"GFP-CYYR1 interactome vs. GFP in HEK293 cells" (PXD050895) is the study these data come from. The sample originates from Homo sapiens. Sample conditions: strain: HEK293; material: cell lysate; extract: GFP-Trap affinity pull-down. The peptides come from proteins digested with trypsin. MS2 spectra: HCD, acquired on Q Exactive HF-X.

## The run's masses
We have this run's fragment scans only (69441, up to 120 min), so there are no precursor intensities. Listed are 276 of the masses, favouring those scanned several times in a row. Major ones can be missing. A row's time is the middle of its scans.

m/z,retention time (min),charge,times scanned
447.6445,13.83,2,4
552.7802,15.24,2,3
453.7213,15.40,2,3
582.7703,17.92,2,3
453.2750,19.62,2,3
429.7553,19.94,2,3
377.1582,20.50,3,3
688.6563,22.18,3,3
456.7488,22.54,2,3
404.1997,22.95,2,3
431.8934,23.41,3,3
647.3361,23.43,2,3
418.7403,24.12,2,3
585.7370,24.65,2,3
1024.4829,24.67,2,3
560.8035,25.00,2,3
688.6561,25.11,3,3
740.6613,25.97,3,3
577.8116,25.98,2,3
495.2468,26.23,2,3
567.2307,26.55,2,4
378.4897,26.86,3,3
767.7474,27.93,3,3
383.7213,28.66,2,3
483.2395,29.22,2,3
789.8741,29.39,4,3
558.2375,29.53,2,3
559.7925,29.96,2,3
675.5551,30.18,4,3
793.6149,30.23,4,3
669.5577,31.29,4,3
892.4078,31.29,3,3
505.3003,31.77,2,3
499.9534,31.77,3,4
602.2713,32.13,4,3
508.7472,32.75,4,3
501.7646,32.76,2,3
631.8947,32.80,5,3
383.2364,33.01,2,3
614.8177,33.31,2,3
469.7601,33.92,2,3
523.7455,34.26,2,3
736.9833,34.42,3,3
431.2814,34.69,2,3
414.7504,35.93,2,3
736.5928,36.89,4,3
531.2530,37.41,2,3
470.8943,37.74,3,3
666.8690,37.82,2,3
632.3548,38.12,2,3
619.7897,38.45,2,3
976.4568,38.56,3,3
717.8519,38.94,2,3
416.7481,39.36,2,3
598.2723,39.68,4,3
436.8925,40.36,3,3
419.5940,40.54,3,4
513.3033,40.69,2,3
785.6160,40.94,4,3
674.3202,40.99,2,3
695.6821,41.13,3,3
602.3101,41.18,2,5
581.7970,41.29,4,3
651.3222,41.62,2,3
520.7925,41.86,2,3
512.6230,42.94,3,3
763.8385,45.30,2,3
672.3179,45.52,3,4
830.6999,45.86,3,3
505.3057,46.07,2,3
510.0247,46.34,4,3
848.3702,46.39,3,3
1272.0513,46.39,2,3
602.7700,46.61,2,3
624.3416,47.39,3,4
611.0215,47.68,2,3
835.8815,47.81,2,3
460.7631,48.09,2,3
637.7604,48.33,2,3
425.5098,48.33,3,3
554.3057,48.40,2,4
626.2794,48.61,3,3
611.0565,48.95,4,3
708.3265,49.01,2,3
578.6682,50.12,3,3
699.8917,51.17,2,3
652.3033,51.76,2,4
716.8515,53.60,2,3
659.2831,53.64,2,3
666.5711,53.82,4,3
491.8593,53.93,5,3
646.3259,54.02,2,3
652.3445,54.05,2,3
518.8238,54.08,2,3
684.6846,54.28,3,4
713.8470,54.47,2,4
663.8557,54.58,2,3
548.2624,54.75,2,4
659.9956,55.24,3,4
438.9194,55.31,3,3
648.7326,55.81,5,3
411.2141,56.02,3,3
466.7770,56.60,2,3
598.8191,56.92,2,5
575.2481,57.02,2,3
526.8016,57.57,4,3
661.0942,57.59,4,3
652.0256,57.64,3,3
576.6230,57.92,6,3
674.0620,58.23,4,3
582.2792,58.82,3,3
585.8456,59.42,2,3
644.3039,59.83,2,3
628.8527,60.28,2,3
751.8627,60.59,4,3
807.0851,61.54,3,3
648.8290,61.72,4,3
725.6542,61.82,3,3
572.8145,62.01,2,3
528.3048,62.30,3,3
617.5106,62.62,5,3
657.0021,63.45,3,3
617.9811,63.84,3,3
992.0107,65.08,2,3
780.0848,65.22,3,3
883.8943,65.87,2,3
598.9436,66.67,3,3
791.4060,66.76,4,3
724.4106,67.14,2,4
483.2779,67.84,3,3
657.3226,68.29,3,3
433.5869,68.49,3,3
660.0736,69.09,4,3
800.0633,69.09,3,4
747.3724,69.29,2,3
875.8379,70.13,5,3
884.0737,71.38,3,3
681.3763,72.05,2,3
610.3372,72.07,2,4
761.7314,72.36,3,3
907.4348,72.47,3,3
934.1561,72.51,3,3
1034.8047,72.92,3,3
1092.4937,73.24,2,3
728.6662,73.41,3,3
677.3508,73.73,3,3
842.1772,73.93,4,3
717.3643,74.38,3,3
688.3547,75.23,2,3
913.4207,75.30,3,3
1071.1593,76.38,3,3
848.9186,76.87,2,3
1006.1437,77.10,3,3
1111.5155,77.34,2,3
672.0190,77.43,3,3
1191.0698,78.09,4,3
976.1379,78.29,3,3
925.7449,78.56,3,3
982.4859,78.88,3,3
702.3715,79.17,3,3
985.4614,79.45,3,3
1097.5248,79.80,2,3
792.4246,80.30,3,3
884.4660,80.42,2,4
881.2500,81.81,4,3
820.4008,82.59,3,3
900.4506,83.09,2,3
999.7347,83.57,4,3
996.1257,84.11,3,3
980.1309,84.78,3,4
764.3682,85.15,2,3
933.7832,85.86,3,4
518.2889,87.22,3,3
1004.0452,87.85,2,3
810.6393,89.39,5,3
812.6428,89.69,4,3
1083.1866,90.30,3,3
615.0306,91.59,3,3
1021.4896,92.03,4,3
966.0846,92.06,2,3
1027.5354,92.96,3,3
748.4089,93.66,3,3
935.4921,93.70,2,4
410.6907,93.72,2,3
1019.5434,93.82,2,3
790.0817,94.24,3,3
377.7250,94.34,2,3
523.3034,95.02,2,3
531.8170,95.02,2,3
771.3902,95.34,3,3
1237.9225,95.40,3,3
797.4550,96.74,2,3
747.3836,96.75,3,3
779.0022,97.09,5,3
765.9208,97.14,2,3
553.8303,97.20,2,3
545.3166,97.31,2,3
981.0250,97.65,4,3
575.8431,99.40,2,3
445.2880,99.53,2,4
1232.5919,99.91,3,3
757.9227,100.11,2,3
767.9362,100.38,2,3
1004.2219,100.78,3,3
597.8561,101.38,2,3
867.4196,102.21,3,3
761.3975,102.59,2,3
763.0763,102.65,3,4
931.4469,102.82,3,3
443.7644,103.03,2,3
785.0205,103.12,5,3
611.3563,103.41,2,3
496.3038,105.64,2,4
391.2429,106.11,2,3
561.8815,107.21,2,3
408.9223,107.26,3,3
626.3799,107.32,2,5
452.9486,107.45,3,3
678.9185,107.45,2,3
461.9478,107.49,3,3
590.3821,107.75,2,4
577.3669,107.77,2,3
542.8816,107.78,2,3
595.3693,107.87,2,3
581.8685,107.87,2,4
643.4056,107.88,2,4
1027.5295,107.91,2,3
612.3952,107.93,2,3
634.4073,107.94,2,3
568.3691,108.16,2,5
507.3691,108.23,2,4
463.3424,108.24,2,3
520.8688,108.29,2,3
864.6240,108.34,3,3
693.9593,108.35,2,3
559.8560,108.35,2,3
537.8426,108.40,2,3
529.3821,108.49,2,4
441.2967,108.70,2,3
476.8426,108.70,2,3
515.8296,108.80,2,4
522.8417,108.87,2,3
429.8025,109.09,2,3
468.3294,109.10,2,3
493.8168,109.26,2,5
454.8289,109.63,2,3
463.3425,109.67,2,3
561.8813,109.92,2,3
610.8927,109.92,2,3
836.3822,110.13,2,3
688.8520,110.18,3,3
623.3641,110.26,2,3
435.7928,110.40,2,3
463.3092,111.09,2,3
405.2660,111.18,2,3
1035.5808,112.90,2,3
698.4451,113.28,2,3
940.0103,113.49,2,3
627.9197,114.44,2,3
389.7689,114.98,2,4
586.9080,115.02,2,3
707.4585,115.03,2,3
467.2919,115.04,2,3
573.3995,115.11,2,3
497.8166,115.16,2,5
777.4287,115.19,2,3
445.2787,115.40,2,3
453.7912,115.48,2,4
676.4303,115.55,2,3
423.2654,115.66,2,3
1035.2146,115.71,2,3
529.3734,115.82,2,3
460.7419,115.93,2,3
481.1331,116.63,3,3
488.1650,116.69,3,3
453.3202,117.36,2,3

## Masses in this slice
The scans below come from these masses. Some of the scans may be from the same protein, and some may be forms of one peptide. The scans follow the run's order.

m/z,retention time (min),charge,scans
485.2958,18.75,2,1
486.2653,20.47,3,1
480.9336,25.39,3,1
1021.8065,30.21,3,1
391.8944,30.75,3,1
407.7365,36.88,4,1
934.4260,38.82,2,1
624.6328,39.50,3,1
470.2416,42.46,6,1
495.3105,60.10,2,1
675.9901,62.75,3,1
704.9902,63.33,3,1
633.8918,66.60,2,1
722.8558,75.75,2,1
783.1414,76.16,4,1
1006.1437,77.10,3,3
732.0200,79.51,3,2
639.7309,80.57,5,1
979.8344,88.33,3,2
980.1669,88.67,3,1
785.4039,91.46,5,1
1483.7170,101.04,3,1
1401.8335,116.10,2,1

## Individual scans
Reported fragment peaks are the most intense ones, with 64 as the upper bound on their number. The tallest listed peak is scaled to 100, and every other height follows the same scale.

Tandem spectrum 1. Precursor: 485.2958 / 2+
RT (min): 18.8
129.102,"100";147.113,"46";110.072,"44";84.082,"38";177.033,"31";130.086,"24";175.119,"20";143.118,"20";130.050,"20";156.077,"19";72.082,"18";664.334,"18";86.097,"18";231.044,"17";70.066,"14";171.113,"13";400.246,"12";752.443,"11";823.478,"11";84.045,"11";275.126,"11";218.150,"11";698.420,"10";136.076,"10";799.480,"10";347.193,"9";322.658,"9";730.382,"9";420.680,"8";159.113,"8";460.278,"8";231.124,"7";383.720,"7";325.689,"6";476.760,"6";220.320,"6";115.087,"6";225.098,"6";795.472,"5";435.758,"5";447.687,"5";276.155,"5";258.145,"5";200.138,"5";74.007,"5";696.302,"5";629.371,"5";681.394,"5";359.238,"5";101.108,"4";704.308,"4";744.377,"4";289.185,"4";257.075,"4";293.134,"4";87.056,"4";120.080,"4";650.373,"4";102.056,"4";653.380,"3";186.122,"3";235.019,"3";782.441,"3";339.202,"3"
Fragment matches: 70.066 [immonium P], 72.082 [immonium V], 84.082 [immonium K-17], 86.097 [immonium L/I], 101.108 [immonium K], 129.102 [y1-18], 130.086 [y1-17], 143.118 [a2], 147.113 [y1], 171.113 [b2], 200.138 [y2-18], 218.150 [y2], 258.145 [int(SGL)], 276.155 [b6-17(2+)], 289.185 [y3], 400.246 [y8(2+)], 435.758 [y9(2+)], 752.443 [b8], 782.441 [y8-17], 799.480 [y8], 823.478 [b9]
Likeliest peptide: VAPRSGLAAK
Match confidence: confident

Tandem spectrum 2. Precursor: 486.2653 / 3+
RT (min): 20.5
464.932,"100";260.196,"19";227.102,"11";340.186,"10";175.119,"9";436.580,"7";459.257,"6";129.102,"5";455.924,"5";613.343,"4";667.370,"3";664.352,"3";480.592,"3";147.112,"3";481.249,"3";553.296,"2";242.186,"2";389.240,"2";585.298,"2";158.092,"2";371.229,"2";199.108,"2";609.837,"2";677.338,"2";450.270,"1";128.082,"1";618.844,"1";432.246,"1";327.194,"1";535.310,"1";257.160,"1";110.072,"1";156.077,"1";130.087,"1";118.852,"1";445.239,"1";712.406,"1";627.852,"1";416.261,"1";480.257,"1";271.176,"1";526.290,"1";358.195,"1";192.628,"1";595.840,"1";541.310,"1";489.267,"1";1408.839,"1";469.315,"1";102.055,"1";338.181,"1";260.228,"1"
Fragment matches: 102.055 [immonium E], 158.092 [y1-17], 175.119 [y1], 192.628 [b3(2+)], 271.176 [y2-17], 416.261 [y3], 464.932 [prec-64(3+)], 480.257 [prec-18(3+)], 480.592 [prec-17(3+)], 535.310 [b5-17], 585.298 [b11(2+)], 613.343 [y6-64], 664.352 [b6-17], 677.338 [y6], 712.406 [y7-64]
Likeliest peptide: RARPAEVGGM[+15.9949]QLR
Match confidence: fairly confident

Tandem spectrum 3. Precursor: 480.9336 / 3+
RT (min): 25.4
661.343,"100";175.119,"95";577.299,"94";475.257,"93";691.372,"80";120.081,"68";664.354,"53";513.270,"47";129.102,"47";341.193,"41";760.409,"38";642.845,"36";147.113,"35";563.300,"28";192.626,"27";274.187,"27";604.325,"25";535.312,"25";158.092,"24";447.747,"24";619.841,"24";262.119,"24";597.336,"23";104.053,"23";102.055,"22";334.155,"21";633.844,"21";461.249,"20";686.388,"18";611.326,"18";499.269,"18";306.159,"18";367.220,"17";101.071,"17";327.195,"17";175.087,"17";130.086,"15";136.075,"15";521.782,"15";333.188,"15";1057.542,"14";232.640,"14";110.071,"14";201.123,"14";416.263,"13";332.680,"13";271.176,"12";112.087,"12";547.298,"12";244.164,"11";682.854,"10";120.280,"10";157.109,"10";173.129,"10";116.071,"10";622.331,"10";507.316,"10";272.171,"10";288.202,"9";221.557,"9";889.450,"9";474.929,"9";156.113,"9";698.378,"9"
Relative to scan 2, this peptide measures about 16.00 Da lighter. Shared peaks include that scan's b3(2+), y1 and y3. Moved by the same mass, divided by the ion's charge: scan 2's b11(2+) to 577.299, y6 to 661.343.
Fragment matches: 101.071 [immonium Q], 102.055 [immonium E], 104.053 [immonium M], 112.087 [immonium R-17], 157.109 [y1-18], 158.092 [y1-17], 175.119 [y1], 192.626 [b3(2+)], 232.640 [b4-17(2+)], 271.176 [y2-17], 288.202 [y2], 332.680 [b6-17(2+)], 341.193 [b6(2+)], 367.220 [b3-17], 416.263 [y3], 447.747 [b9(2+)], 474.929 [prec-18(3+)], 475.257 [prec-17(3+)], 513.270 [b10(2+)], 535.312 [b5-17], 547.298 [y4], 577.299 [b11(2+)], 604.325 [y5], 633.844 [b12(2+)], 642.845 [y12(2+)], 661.343 [y6], 664.354 [b6-17], 760.409 [y7], 889.450 [y8], 1057.542 [y10]
Likeliest peptide: RARPAEVGGMQLR
Match confidence: confident

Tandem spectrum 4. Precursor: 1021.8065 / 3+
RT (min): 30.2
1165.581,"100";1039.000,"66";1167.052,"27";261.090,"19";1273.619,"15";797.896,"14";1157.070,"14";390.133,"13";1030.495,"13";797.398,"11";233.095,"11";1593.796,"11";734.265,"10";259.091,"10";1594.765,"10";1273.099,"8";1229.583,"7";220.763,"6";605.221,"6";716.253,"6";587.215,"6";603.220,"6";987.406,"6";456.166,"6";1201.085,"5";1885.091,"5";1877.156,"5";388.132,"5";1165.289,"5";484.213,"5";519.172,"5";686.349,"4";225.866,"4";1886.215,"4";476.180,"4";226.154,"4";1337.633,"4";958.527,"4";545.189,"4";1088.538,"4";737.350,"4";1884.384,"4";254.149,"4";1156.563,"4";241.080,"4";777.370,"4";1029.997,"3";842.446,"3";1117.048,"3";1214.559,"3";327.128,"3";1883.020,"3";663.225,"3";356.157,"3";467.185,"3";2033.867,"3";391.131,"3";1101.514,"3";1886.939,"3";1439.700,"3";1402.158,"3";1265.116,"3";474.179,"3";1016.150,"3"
Fragment matches: 226.154 [int(PK)], 233.095 [a2], 241.080 [int(EE-18)], 254.149 [int(PGV)], 259.091 [int(EE)], 261.090 [b2], 356.157 [int(PSGN)], 388.132 [int(EEE)], 390.133 [b3], 484.213 [int(PSGNGA)], 519.172 [b4], 663.225 [b6], 686.349 [y6], 716.253 [b7-18], 734.265 [b7], 797.398 [y15(2+)], 797.896 [y15(2+) M+1], 842.446 [y7], 987.406 [b10], 1029.997 [y21-18(2+)], 1030.495 [y21-17(2+)], 1039.000 [y21(2+)], 1088.538 [y22(2+)], 1117.048 [y23(2+)], 1156.563 [y24-18(2+)], 1157.070 [y24-17(2+)], 1165.581 [y24(2+)], 1201.085 [y25(2+)], 1214.559 [y11], 1229.583 [y26(2+)], 1273.099 [y27(2+)], 1337.633 [b28(2+)], 1402.158 [y29(2+)], 1439.700 [y13], 1593.796 [y15]
Likeliest peptide: MEEESGAPGVPSGNGAPGPKGEGERPAQNEK
Match confidence: confident

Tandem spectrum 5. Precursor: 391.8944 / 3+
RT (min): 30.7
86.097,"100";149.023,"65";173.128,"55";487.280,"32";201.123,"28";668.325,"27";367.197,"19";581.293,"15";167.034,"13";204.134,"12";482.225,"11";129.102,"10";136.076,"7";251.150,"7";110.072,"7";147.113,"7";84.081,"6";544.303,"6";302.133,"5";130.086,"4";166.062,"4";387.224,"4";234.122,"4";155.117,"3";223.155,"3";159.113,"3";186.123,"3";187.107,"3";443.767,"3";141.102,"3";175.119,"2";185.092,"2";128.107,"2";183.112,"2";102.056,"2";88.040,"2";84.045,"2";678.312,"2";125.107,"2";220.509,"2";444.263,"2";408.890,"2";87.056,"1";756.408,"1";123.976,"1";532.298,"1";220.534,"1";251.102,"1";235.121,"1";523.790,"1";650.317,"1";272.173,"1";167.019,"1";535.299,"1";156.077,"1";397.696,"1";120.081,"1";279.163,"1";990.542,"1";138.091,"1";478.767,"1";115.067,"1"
Fragment matches: nothing assigned
Likeliest peptide: no peptide assigned

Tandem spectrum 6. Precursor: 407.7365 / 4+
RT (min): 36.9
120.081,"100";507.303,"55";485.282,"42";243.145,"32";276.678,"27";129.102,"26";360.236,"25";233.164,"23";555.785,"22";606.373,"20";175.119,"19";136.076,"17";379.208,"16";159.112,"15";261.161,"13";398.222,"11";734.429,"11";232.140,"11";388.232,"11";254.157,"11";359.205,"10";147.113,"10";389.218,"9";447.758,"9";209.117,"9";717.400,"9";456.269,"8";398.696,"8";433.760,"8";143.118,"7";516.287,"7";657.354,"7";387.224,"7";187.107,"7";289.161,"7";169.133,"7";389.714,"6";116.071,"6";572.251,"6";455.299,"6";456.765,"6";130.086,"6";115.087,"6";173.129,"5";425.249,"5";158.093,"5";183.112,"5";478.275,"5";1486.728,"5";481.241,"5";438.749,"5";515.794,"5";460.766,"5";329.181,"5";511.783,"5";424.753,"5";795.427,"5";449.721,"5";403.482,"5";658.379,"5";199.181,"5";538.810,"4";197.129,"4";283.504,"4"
Fragment matches: 120.081 [immonium F], 129.102 [y1-18], 130.086 [y1-17], 147.113 [y1], 159.112 [int(SV-28)], 187.107 [int(SV)], 254.157 [y4(2+)], 329.181 [int(LQS)], 359.205 [y6-17(2+)], 360.236 [y3], 389.218 [b8-18(2+)], 389.714 [b8-17(2+)], 398.222 [b8(2+)], 403.482 [prec-17(4+)], 438.749 [b9-18(2+)], 447.758 [b9(2+)], 460.766 [y8(2+)], 507.303 [y4], 511.783 [b10(2+)], 515.794 [y9-18(2+)], 516.287 [y9-17(2+)], 606.373 [y5], 658.379 [y12(2+)], 717.400 [y6-17], 734.429 [y6], 795.427 [b8]
Likeliest peptide: PSKGPLQSVQVFGRK
Match confidence: confident

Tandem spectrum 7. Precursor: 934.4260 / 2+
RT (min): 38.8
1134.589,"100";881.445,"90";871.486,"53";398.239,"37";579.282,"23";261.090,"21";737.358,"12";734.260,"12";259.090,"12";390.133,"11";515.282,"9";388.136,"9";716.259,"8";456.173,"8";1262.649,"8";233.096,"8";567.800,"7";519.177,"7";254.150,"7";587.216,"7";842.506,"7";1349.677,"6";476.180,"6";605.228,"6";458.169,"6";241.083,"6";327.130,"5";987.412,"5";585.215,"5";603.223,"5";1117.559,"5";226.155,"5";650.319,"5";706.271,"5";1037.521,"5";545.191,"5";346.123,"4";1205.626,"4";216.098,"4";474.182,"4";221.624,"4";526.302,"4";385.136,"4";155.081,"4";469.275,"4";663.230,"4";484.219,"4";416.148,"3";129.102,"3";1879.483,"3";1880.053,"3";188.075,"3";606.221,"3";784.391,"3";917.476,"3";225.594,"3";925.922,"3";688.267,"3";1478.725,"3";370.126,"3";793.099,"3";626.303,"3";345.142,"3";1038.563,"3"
Compared with scan 4, this peptide measures about 1195.56 Da lighter. Recurring here: that scan's b2, b3, b4, b6, b7 and b10. Shifted by that mass, divided by the ion's charge: scan 4's y15 to 398.239 (y4 here), y24(2+) to 567.800 (y13(2+) here).
Fragment matches: 129.102 [y1-18], 155.081 [int(PG)], 216.098 [int(SGA)], 226.155 [y2-18], 233.096 [a2], 241.083 [int(EE-18)], 254.150 [int(PGV)], 259.090 [int(EE)], 261.090 [b2], 345.142 [int(ESGA)], 346.123 [int(EES)], 370.126 [int(EEE-18)], 388.136 [int(EEE)], 390.133 [b3], 398.239 [y4], 469.275 [y5], 519.177 [b4], 526.302 [y6], 567.800 [y13(2+)], 663.230 [b6], 706.271 [a7], 716.259 [b7-18], 734.260 [b7], 784.391 [y9], 881.445 [y10], 925.922 [prec-17(2+)], 987.412 [b10], 1117.559 [y13-17], 1134.589 [y13], 1205.626 [y14], 1262.649 [y15], 1349.677 [y16], 1478.725 [y17]
Likeliest peptide: MEEESGAPGVPSGNGAPGPK
Match confidence: confident

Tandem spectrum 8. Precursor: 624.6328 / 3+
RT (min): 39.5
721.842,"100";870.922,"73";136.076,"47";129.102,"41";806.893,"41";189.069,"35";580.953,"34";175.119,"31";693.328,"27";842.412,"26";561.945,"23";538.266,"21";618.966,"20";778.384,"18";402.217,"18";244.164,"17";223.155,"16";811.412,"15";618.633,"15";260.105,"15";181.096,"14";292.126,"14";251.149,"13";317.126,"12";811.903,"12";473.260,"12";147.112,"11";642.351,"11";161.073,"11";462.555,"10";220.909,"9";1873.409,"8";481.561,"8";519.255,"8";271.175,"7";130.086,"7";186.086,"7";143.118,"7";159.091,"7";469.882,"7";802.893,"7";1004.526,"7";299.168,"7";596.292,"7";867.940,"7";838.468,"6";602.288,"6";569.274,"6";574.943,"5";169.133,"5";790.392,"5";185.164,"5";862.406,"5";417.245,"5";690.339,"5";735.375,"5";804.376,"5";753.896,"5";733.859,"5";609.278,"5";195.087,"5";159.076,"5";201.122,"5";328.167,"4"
Fragment matches: 161.073 [a2], 175.119 [y1], 186.086 [int(GAG)], 189.069 [b2], 195.087 [int(GH)], 260.105 [b3], 299.168 [int(GAGL)], 317.126 [b4], 417.245 [y3], 473.260 [y8(2+)], 538.266 [y15(3+)], 561.945 [y16(3+)], 580.953 [y17(3+)], 596.292 [y10(2+)], 618.633 [prec-18(3+)], 618.966 [prec-18(3+) M+1], 690.339 [y6], 693.328 [y12(2+)], 721.842 [y13(2+)], 778.384 [y14(2+)], 806.893 [y15(2+)], 842.412 [y16(2+)], 862.406 [y17-17(2+)], 870.922 [y17(2+)]
Likeliest peptide: MGAGLGHGMDRVGSEIER
Match confidence: confident

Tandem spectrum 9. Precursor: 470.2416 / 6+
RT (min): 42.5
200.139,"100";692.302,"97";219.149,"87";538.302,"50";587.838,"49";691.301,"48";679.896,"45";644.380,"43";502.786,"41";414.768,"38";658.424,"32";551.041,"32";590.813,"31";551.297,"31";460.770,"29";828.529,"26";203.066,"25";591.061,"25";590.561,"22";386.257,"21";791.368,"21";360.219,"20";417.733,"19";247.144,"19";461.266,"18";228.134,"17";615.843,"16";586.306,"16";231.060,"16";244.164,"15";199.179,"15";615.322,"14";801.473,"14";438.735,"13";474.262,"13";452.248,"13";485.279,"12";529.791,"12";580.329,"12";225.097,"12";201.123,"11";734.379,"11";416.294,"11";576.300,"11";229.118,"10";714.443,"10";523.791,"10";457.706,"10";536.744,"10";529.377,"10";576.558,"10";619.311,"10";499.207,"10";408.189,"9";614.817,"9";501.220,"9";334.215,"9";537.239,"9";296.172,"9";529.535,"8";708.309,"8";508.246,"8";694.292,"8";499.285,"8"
Fragment matches: 200.139 [a2], 228.134 [b2], 360.219 [y5(2+)], 417.733 [y6(2+)], 499.285 [y13(3+)], 502.786 [y8(2+)], 529.791 [y9-17(2+)], 538.302 [y9(2+)], 587.838 [y10(2+)], 644.380 [y11(2+)], 679.896 [y12(2+)], 734.379 [y19(3+)]
Likeliest peptide: NIDDGTSDRPYSHALVAGIDRYPRK
Match confidence: fairly confident

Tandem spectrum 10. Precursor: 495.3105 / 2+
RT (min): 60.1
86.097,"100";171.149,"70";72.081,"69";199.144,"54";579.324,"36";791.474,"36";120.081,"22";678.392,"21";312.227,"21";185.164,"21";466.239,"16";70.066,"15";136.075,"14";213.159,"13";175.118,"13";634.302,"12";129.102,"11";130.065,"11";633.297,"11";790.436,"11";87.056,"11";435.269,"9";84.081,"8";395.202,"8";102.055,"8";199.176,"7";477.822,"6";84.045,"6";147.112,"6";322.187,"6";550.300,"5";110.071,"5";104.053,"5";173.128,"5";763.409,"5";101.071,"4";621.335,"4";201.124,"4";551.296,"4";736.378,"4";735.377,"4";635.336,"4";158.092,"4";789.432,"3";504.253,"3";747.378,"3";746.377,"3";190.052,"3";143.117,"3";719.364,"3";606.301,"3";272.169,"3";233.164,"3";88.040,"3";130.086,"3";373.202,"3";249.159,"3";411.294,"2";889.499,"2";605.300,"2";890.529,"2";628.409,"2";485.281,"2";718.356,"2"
Fragment matches: 72.081 [immonium V], 86.097 [immonium L/I], 136.075 [immonium Y], 171.149 [a2], 185.164 [int(VL-28)], 199.144 [b2], 213.159 [int(VL)], 312.227 [b3], 395.202 [y3], 411.294 [b4], 466.239 [y4], 579.324 [y5], 678.392 [y6], 791.474 [y7]
Likeliest peptide: VVLVLAGRY
Match confidence: confident

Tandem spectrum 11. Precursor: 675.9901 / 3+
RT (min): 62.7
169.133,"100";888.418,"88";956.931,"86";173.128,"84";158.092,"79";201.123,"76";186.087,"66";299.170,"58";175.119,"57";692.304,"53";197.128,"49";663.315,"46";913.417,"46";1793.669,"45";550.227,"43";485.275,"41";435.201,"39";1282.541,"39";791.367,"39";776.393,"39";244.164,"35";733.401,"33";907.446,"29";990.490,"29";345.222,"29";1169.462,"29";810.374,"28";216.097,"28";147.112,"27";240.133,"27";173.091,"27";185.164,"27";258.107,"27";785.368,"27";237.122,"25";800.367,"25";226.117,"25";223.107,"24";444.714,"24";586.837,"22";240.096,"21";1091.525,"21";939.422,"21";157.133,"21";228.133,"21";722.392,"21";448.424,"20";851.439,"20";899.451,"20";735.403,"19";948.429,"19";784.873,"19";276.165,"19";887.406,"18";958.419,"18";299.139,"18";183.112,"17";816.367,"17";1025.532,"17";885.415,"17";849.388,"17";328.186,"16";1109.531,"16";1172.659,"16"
Fragment matches: 158.092 [y1-17], 173.128 [a2], 175.119 [y1], 183.112 [b2-18], 201.123 [b2], 216.097 [int(SGA)], 240.096 [int(GAE-18)], 240.133 [b3-18], 258.107 [int(GAE)], 435.201 [y3], 550.227 [y4], 663.315 [y5], 784.873 [y13(2+)], 785.368 [y13(2+) M+1], 810.374 [y6], 849.388 [y14(2+)], 913.417 [y16(2+)], 939.422 [y7], 948.429 [y17-17(2+)], 956.931 [y17(2+)], 1169.462 [y9], 1282.541 [y10]
Likeliest peptide: ISGAEGTKLDDEFLDMER
Match confidence: fairly confident

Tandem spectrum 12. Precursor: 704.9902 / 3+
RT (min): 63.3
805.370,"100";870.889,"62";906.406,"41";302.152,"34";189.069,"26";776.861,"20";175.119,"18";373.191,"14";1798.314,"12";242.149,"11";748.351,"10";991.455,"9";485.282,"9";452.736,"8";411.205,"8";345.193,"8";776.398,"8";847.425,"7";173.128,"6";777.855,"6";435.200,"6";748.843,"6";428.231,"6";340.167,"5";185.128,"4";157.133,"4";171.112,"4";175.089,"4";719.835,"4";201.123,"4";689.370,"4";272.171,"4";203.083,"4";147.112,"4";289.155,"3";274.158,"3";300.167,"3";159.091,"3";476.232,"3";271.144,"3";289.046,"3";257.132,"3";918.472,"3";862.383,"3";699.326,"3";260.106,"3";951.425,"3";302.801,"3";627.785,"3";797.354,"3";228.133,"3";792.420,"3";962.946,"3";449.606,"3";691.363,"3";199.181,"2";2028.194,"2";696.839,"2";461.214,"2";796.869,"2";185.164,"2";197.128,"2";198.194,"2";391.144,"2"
Fragment matches: 157.133 [int(LA-28)], 171.112 [int(GL)], 175.089 [int(AM-28)], 175.119 [y1], 185.128 [int(LA)], 189.069 [b2], 203.083 [int(AM)], 242.149 [int(GLA)], 260.106 [int(AMG)], 274.158 [a3], 302.152 [b3], 345.193 [a4], 373.191 [b4], 435.200 [y3], 452.736 [y7(2+)], 699.326 [prec-17(3+)], 719.835 [y13(2+)], 748.351 [y6], 776.861 [y15(2+)], 796.869 [y16-17(2+)], 805.370 [y16(2+)], 862.383 [y17-17(2+)], 870.889 [y17(2+)], 906.406 [y18(2+)], 962.946 [y19(2+)], 991.455 [y20(2+)]
Likeliest peptide: MGLAMGGGGGASFDRAIEMER
Match confidence: confident

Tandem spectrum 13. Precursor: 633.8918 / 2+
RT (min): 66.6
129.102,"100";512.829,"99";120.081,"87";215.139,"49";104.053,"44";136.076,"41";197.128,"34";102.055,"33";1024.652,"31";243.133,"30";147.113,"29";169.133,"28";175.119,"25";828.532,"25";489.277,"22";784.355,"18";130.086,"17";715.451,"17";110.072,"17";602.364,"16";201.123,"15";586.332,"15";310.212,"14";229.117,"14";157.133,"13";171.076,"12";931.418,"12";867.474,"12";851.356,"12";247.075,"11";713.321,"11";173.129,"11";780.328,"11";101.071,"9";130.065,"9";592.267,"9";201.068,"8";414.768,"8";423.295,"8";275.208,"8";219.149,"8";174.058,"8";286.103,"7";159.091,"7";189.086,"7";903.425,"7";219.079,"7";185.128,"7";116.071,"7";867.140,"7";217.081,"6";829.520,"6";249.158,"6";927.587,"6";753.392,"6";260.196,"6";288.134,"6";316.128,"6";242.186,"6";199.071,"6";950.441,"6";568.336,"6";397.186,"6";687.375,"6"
Fragment matches: 102.055 [immonium E], 175.119 [y1], 215.139 [a2], 243.133 [b2], 310.212 [int(PVL)], 414.768 [y7(2+)], 423.295 [int(PVLL)], 489.277 [y4], 512.829 [y9(2+)], 602.364 [y5], 715.451 [y6], 828.532 [y7], 927.587 [y8], 1024.652 [y9]
Likeliest peptide: LEPVLLLGKER
Match confidence: confident

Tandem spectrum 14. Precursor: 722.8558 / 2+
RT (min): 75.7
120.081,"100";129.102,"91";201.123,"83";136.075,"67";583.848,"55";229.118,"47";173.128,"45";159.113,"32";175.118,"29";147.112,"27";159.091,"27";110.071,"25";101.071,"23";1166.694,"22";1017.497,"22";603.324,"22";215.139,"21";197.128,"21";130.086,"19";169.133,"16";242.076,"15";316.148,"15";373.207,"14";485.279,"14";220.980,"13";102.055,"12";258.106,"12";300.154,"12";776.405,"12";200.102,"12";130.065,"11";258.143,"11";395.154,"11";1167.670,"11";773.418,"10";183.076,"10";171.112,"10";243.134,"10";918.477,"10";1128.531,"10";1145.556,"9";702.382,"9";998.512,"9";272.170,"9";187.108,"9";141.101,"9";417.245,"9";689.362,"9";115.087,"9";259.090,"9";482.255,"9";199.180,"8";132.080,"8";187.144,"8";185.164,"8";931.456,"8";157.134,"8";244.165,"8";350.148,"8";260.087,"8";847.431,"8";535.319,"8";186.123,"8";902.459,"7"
Fragment matches: 101.071 [immonium Q], 102.055 [immonium E], 159.091 [immonium W], 175.118 [y1], 201.123 [a2], 229.118 [b2], 300.154 [b3], 417.245 [y3], 603.324 [y4], 1017.497 [y8], 1128.531 [y9-17], 1145.556 [y9]
Likeliest peptide: DLAQDEAVWLER
Match confidence: confident

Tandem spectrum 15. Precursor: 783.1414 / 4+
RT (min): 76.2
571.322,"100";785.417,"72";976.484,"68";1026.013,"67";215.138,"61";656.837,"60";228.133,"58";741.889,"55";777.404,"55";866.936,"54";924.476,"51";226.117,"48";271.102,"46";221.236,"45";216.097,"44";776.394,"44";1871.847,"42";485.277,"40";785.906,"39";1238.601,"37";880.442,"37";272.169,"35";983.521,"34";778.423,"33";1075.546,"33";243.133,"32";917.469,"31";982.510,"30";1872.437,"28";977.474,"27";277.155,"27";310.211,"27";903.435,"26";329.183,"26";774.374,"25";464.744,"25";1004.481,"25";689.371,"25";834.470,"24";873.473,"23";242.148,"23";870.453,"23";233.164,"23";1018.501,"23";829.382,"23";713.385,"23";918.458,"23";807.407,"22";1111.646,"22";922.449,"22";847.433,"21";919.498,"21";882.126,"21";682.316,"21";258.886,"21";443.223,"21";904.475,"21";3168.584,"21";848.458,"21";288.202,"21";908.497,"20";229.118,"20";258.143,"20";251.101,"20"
Fragment matches: 216.097 [b2], 258.143 [int(SGI)], 288.202 [y2], 329.183 [b3], 443.223 [b4], 656.837 [y11(2+)], 713.385 [y12(2+)], 741.889 [y13(2+)], 785.417 [y14(2+)], 807.407 [b7-18], 866.936 [y15(2+)], 917.469 [y16(2+)], 922.449 [b8-17]
Likeliest peptide: NTLNPVWNEDLTYSGITDDDITHKVLR
Match confidence: fairly confident

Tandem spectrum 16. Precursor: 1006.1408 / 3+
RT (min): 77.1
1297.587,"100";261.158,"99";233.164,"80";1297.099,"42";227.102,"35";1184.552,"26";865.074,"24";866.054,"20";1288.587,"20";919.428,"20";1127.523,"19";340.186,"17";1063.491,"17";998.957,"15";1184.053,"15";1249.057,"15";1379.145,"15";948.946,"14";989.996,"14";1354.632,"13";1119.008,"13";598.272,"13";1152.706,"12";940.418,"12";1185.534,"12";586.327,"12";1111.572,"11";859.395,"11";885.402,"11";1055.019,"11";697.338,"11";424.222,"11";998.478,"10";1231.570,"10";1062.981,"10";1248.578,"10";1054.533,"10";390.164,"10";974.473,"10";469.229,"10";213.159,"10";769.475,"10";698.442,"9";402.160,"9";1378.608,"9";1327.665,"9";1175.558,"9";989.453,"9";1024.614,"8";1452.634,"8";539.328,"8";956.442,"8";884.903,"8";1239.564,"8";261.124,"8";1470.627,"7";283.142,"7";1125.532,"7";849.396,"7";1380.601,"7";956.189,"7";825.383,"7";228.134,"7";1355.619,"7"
Fragment matches: 227.102 [int(PE)], 228.134 [int(VQ)], 233.164 [a2], 261.124 [int(YP)], 261.158 [b2], 340.186 [int(PEI)], 390.164 [int(YPE)], 424.222 [b3], 469.229 [int(PEIE)], 598.272 [int(PEIEE)], 697.338 [int(PEIEEV)], 849.396 [y17(2+)], 865.074 [y25(3+)], 884.903 [y18(2+)], 885.402 [y18(2+) M+1], 919.428 [y26(3+)], 940.418 [y19-17(2+)], 948.946 [y19(2+)], 989.453 [y20-18(2+)], 998.478 [y20(2+)], 1062.981 [y21(2+)], 1063.491 [y21(2+) M+1], 1119.008 [y22-17(2+)], 1125.532 [b20(2+)], 1127.523 [y22(2+)], 1175.558 [y23-17(2+)], 1184.053 [y23(2+)], 1184.552 [y23(2+) M+1], 1231.570 [b10-17], 1239.564 [y24-18(2+)], 1248.578 [y24(2+)], 1288.587 [y25-17(2+)], 1297.099 [y25(2+)], 1354.632 [y14], 1452.634 [y15-17]
Likeliest peptide: IFYPEIEEVQALDDTERGSGGFGSTGKN
Match confidence: fairly confident

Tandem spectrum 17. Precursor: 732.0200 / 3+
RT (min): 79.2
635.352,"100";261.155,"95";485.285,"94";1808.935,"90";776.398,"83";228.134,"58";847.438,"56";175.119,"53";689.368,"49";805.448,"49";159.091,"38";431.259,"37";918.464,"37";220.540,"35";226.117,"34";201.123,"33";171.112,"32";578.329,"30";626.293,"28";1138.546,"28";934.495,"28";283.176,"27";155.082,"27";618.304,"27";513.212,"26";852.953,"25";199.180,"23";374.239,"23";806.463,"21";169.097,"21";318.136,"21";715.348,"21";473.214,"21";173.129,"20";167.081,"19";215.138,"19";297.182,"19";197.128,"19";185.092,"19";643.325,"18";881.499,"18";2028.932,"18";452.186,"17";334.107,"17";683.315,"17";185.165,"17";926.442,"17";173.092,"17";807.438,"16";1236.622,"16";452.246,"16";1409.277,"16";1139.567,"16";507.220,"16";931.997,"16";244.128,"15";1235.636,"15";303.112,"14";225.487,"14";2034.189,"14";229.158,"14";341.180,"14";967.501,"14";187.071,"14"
Fragment matches: 171.112 [b2], 226.117 [int(GPA)], 228.134 [b3], 244.128 [y2-17], 261.155 [y2], 303.112 [int(MGN)], 334.107 [int(GM[+15.9949]E)], 374.239 [y3], 431.259 [y4], 513.212 [b6-17], 578.329 [y5], 626.293 [b7-17], 635.352 [y6], 643.325 [b7], 683.315 [b8-17], 805.448 [y8], 934.495 [y9], 1138.546 [y11]
Likeliest peptide: GIGMGNIGPAGMGM[+15.9949]EGIGFGINK
Match confidence: fairly confident
Other possibilities: GIGMGNIGPAGM[+15.9949]GMEGIGFGINK [doubtful]

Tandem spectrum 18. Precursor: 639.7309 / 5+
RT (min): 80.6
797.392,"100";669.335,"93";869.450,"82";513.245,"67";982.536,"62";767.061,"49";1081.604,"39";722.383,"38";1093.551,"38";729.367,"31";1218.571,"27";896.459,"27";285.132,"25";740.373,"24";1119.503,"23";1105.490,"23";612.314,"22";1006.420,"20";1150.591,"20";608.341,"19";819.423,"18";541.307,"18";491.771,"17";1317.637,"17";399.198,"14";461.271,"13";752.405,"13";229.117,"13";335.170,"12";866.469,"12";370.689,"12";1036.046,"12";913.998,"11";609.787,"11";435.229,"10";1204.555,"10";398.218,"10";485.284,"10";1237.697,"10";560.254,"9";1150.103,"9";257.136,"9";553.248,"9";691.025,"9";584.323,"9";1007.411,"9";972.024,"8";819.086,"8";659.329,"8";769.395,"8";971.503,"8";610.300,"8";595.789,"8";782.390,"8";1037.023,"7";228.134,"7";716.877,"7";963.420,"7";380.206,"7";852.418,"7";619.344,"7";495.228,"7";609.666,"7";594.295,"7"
Fragment matches: 228.134 [int(VGA)], 229.117 [int(ID)], 257.136 [a2], 285.132 [b2], 335.170 [b6(2+)], 370.689 [b7(2+)], 380.206 [b3-18], 398.218 [b3], 399.198 [b8(2+)], 435.229 [y7(2+)], 461.271 [y4], 491.771 [y8(2+)], 513.245 [b4], 541.307 [y9(2+)], 584.323 [a5], 608.341 [y5], 609.666 [y16(3+)], 612.314 [b5], 619.344 [y11(2+)], 669.335 [b6], 691.025 [y18(3+)], 722.383 [y6], 729.367 [y19(3+)], 740.373 [b7], 767.061 [y20(3+)], 769.395 [a8], 797.392 [b8], 819.086 [y22(3+)], 819.423 [y22(3+) M+1], 852.418 [y7-17], 869.450 [y7], 896.459 [b9], 913.998 [y16(2+)], 971.503 [y17(2+)], 982.536 [y8], 1081.604 [y9], 1093.551 [y19(2+)], 1237.697 [y11]
Likeliest peptide: HFIDVGAGVIDEDYRGNVGVVLFNFGKEK
Match confidence: confident

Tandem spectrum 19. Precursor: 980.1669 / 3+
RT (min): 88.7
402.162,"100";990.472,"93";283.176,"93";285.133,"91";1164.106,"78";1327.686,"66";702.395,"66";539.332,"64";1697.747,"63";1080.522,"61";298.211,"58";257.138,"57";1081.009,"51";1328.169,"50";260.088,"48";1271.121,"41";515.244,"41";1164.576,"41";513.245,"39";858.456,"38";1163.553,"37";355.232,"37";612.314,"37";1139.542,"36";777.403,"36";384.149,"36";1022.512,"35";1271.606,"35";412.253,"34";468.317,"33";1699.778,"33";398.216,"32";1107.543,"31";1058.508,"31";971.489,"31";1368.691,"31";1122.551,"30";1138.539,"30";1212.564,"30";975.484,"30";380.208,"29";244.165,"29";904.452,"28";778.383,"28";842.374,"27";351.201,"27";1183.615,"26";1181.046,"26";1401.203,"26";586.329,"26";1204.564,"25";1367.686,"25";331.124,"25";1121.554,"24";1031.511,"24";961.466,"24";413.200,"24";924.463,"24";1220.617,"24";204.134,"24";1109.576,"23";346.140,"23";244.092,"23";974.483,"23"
Fragment matches: 204.134 [y2], 257.138 [a2], 285.133 [b2], 351.201 [y3], 380.208 [b3-18], 398.216 [b3], 513.245 [b4], 612.314 [b5], 1367.686 [b25(2+)]
Likeliest peptide: HFIDVGAGVIDEDYRGNVGVVLFNFGK at M+1
Match confidence: tentative
Other possibilities: HFIDVGAGVIDEDYRGN[+0.9840]VGVVLFNFGK [doubtful]

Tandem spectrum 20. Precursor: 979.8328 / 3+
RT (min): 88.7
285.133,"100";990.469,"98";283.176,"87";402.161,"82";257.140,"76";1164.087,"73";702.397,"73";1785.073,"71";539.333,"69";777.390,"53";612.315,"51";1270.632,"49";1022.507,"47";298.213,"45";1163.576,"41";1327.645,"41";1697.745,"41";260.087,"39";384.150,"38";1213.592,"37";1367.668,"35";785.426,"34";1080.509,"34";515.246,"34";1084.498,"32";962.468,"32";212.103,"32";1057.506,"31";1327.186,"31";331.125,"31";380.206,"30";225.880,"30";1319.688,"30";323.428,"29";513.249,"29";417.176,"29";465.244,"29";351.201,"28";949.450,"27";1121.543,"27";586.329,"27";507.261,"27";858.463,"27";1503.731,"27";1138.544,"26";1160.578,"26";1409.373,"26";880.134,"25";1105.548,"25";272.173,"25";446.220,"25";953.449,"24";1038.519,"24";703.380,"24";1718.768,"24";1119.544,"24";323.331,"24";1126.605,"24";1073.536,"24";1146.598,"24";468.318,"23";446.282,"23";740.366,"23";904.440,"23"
Compared with scan 18, this peptide measures about 257.14 Da lighter. Shared peaks include scan 18's b2, b4, b5 and b7. Shifted by that mass, divided by the ion's charge: scan 18's y5 to 351.201 (y3 here), y6 to 465.244 (y4 here), y16(2+) to 785.426 (y14(2+) here).
Fragment matches: 257.140 [a2], 285.133 [b2], 351.201 [y3], 380.206 [b3-18], 465.244 [y4], 513.249 [b4], 612.315 [b5], 740.366 [b7], 785.426 [y14(2+)], 1057.506 [b20(2+)], 1163.576 [b22(2+)], 1164.087 [b22(2+) M+1], 1270.632 [y24(2+)], 1327.186 [y25(2+)], 1367.668 [b25(2+)]
Likeliest peptide: HFIDVGAGVIDEDYRGNVGVVLFNFGK
Match confidence: fairly confident

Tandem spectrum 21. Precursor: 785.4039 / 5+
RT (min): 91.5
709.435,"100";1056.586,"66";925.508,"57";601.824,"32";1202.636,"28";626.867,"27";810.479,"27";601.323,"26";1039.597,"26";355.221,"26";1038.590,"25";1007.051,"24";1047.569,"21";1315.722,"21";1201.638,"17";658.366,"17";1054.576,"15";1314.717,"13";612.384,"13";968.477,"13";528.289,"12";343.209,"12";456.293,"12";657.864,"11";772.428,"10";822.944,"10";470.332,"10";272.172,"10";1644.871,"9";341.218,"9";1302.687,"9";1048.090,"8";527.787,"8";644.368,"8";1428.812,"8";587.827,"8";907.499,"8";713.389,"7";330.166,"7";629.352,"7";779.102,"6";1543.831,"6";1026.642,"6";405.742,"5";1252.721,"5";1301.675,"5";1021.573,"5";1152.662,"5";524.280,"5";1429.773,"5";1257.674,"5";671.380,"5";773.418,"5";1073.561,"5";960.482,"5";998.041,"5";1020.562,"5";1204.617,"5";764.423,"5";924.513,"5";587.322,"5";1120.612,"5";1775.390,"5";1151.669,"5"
Fragment matches: 524.280 [y13(3+)], 671.380 [b7], 772.428 [b8], 968.477 [y16(2+)]
Likeliest peptide: SRGIGTVTFEQSIEAVQAISMFNGQLLFDRPM[+15.9949]HVK
Match confidence: doubtful
Other possibilities: SRGIGTVTFEQSIEAVQAISM[+15.9949]FNGQLLFDRPMHVK [doubtful]

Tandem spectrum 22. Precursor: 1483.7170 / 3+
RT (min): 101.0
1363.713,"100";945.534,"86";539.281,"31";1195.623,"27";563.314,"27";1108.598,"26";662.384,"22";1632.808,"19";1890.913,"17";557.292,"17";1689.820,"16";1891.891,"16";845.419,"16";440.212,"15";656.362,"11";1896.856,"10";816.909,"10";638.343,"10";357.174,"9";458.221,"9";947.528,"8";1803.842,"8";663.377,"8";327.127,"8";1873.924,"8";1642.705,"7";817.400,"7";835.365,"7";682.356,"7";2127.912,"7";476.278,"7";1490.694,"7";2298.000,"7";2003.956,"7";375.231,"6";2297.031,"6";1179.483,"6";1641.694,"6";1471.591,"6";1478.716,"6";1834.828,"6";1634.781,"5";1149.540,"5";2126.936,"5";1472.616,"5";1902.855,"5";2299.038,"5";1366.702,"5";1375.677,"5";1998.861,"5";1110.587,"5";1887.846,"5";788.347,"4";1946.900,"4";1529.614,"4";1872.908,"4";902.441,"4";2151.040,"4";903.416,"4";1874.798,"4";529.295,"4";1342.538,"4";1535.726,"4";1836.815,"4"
Fragment matches: nothing assigned
Likeliest peptide: not identified

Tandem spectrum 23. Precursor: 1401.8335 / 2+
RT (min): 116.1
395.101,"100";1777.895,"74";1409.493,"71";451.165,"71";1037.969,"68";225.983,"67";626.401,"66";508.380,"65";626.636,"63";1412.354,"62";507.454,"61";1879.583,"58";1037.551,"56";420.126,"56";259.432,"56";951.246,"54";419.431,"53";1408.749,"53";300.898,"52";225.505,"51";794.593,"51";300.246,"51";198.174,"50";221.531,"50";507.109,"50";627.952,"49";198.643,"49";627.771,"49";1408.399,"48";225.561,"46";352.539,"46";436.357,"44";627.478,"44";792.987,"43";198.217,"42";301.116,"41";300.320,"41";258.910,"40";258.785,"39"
Fragment matches: nothing assigned
Likeliest peptide: none found

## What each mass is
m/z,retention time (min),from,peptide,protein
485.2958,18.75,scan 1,VAPRSGLAAK,DUT
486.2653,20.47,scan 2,RARPAEVGGM[+15.9949]QLR,DUT
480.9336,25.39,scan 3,RARPAEVGGMQLR,DUT
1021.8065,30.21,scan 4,MEEESGAPGVPSGNGAPGPKGEGERPAQNEK,HNRNPM
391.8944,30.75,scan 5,unknown,-
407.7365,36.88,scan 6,PSKGPLQSVQVFGRK,RPS16
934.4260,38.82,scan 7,MEEESGAPGVPSGNGAPGPK,HNRNPM
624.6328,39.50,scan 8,MGAGLGHGMDRVGSEIER,HNRNPM
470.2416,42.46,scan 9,NIDDGTSDRPYSHALVAGIDRYPRK,RPL27
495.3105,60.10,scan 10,VVLVLAGRY,RPL27
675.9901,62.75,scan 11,ISGAEGTKLDDEFLDMER,SH3GL3
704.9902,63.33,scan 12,MGLAMGGGGGASFDRAIEMER,HNRNPM
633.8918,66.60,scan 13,LEPVLLLGKER,RPS16
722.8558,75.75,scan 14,DLAQDEAVWLER,MPG
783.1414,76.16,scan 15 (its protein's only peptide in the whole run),NTLNPVWNEDLTYSGITDDDITHKVLR,DOC2A (rests on one peptide)
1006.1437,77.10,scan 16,IFYPEIEEVQALDDTERGSGGFGSTGKN,DUT
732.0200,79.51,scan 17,GIGMGNIGPAGMGM[+15.9949]EGIGFGINK (site uncertain),HNRNPM
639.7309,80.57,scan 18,HFIDVGAGVIDEDYRGNVGVVLFNFGKEK,DUT
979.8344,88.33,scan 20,HFIDVGAGVIDEDYRGNVGVVLFNFGK,DUT
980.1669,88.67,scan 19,HFIDVGAGVIDEDYRGNVGVVLFNFGK at M+1 (only a guess),"DUT, if the peptide is right"
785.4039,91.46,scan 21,SRGIGTVTFEQSIEAVQAISMFNGQLLFDRPM[+15.9949]HVK (only a guess),"HNRNPM, if the peptide is right"
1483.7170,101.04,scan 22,unknown,-
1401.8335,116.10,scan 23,unknown,-

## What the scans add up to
- Scans 1, 2, 3, 16, 18 and 20: 5 peptides of Deoxyuridine 5'-triphosphate nucleotidohydrolase, mitochondrial (DUT, P33316). These scans cover residues 103-115, 170-208 and 225-252 of its 252 residues. Scan 19 may belong here too.
- Scans 4, 7, 8, 12 and 17: 5 peptides of Heterogeneous nuclear ribonucleoprotein M (HNRNPM, P52272). These scans cover residues 18-48, 323-345, 419-436 and 607-627 of its 730 residues. Scan 21 may belong here too.
- Scans 6 and 13: 2 peptides of Small ribosomal subunit protein uS9 (RPS16, P62249). These scans cover residues 2-16 and 52-62 of its 146 residues.
- Scans 9 and 10: 2 peptides of Large ribosomal subunit protein eL27 (RPL27, P61353). These scans cover residues 10-18 and 28-52 of its 136 residues.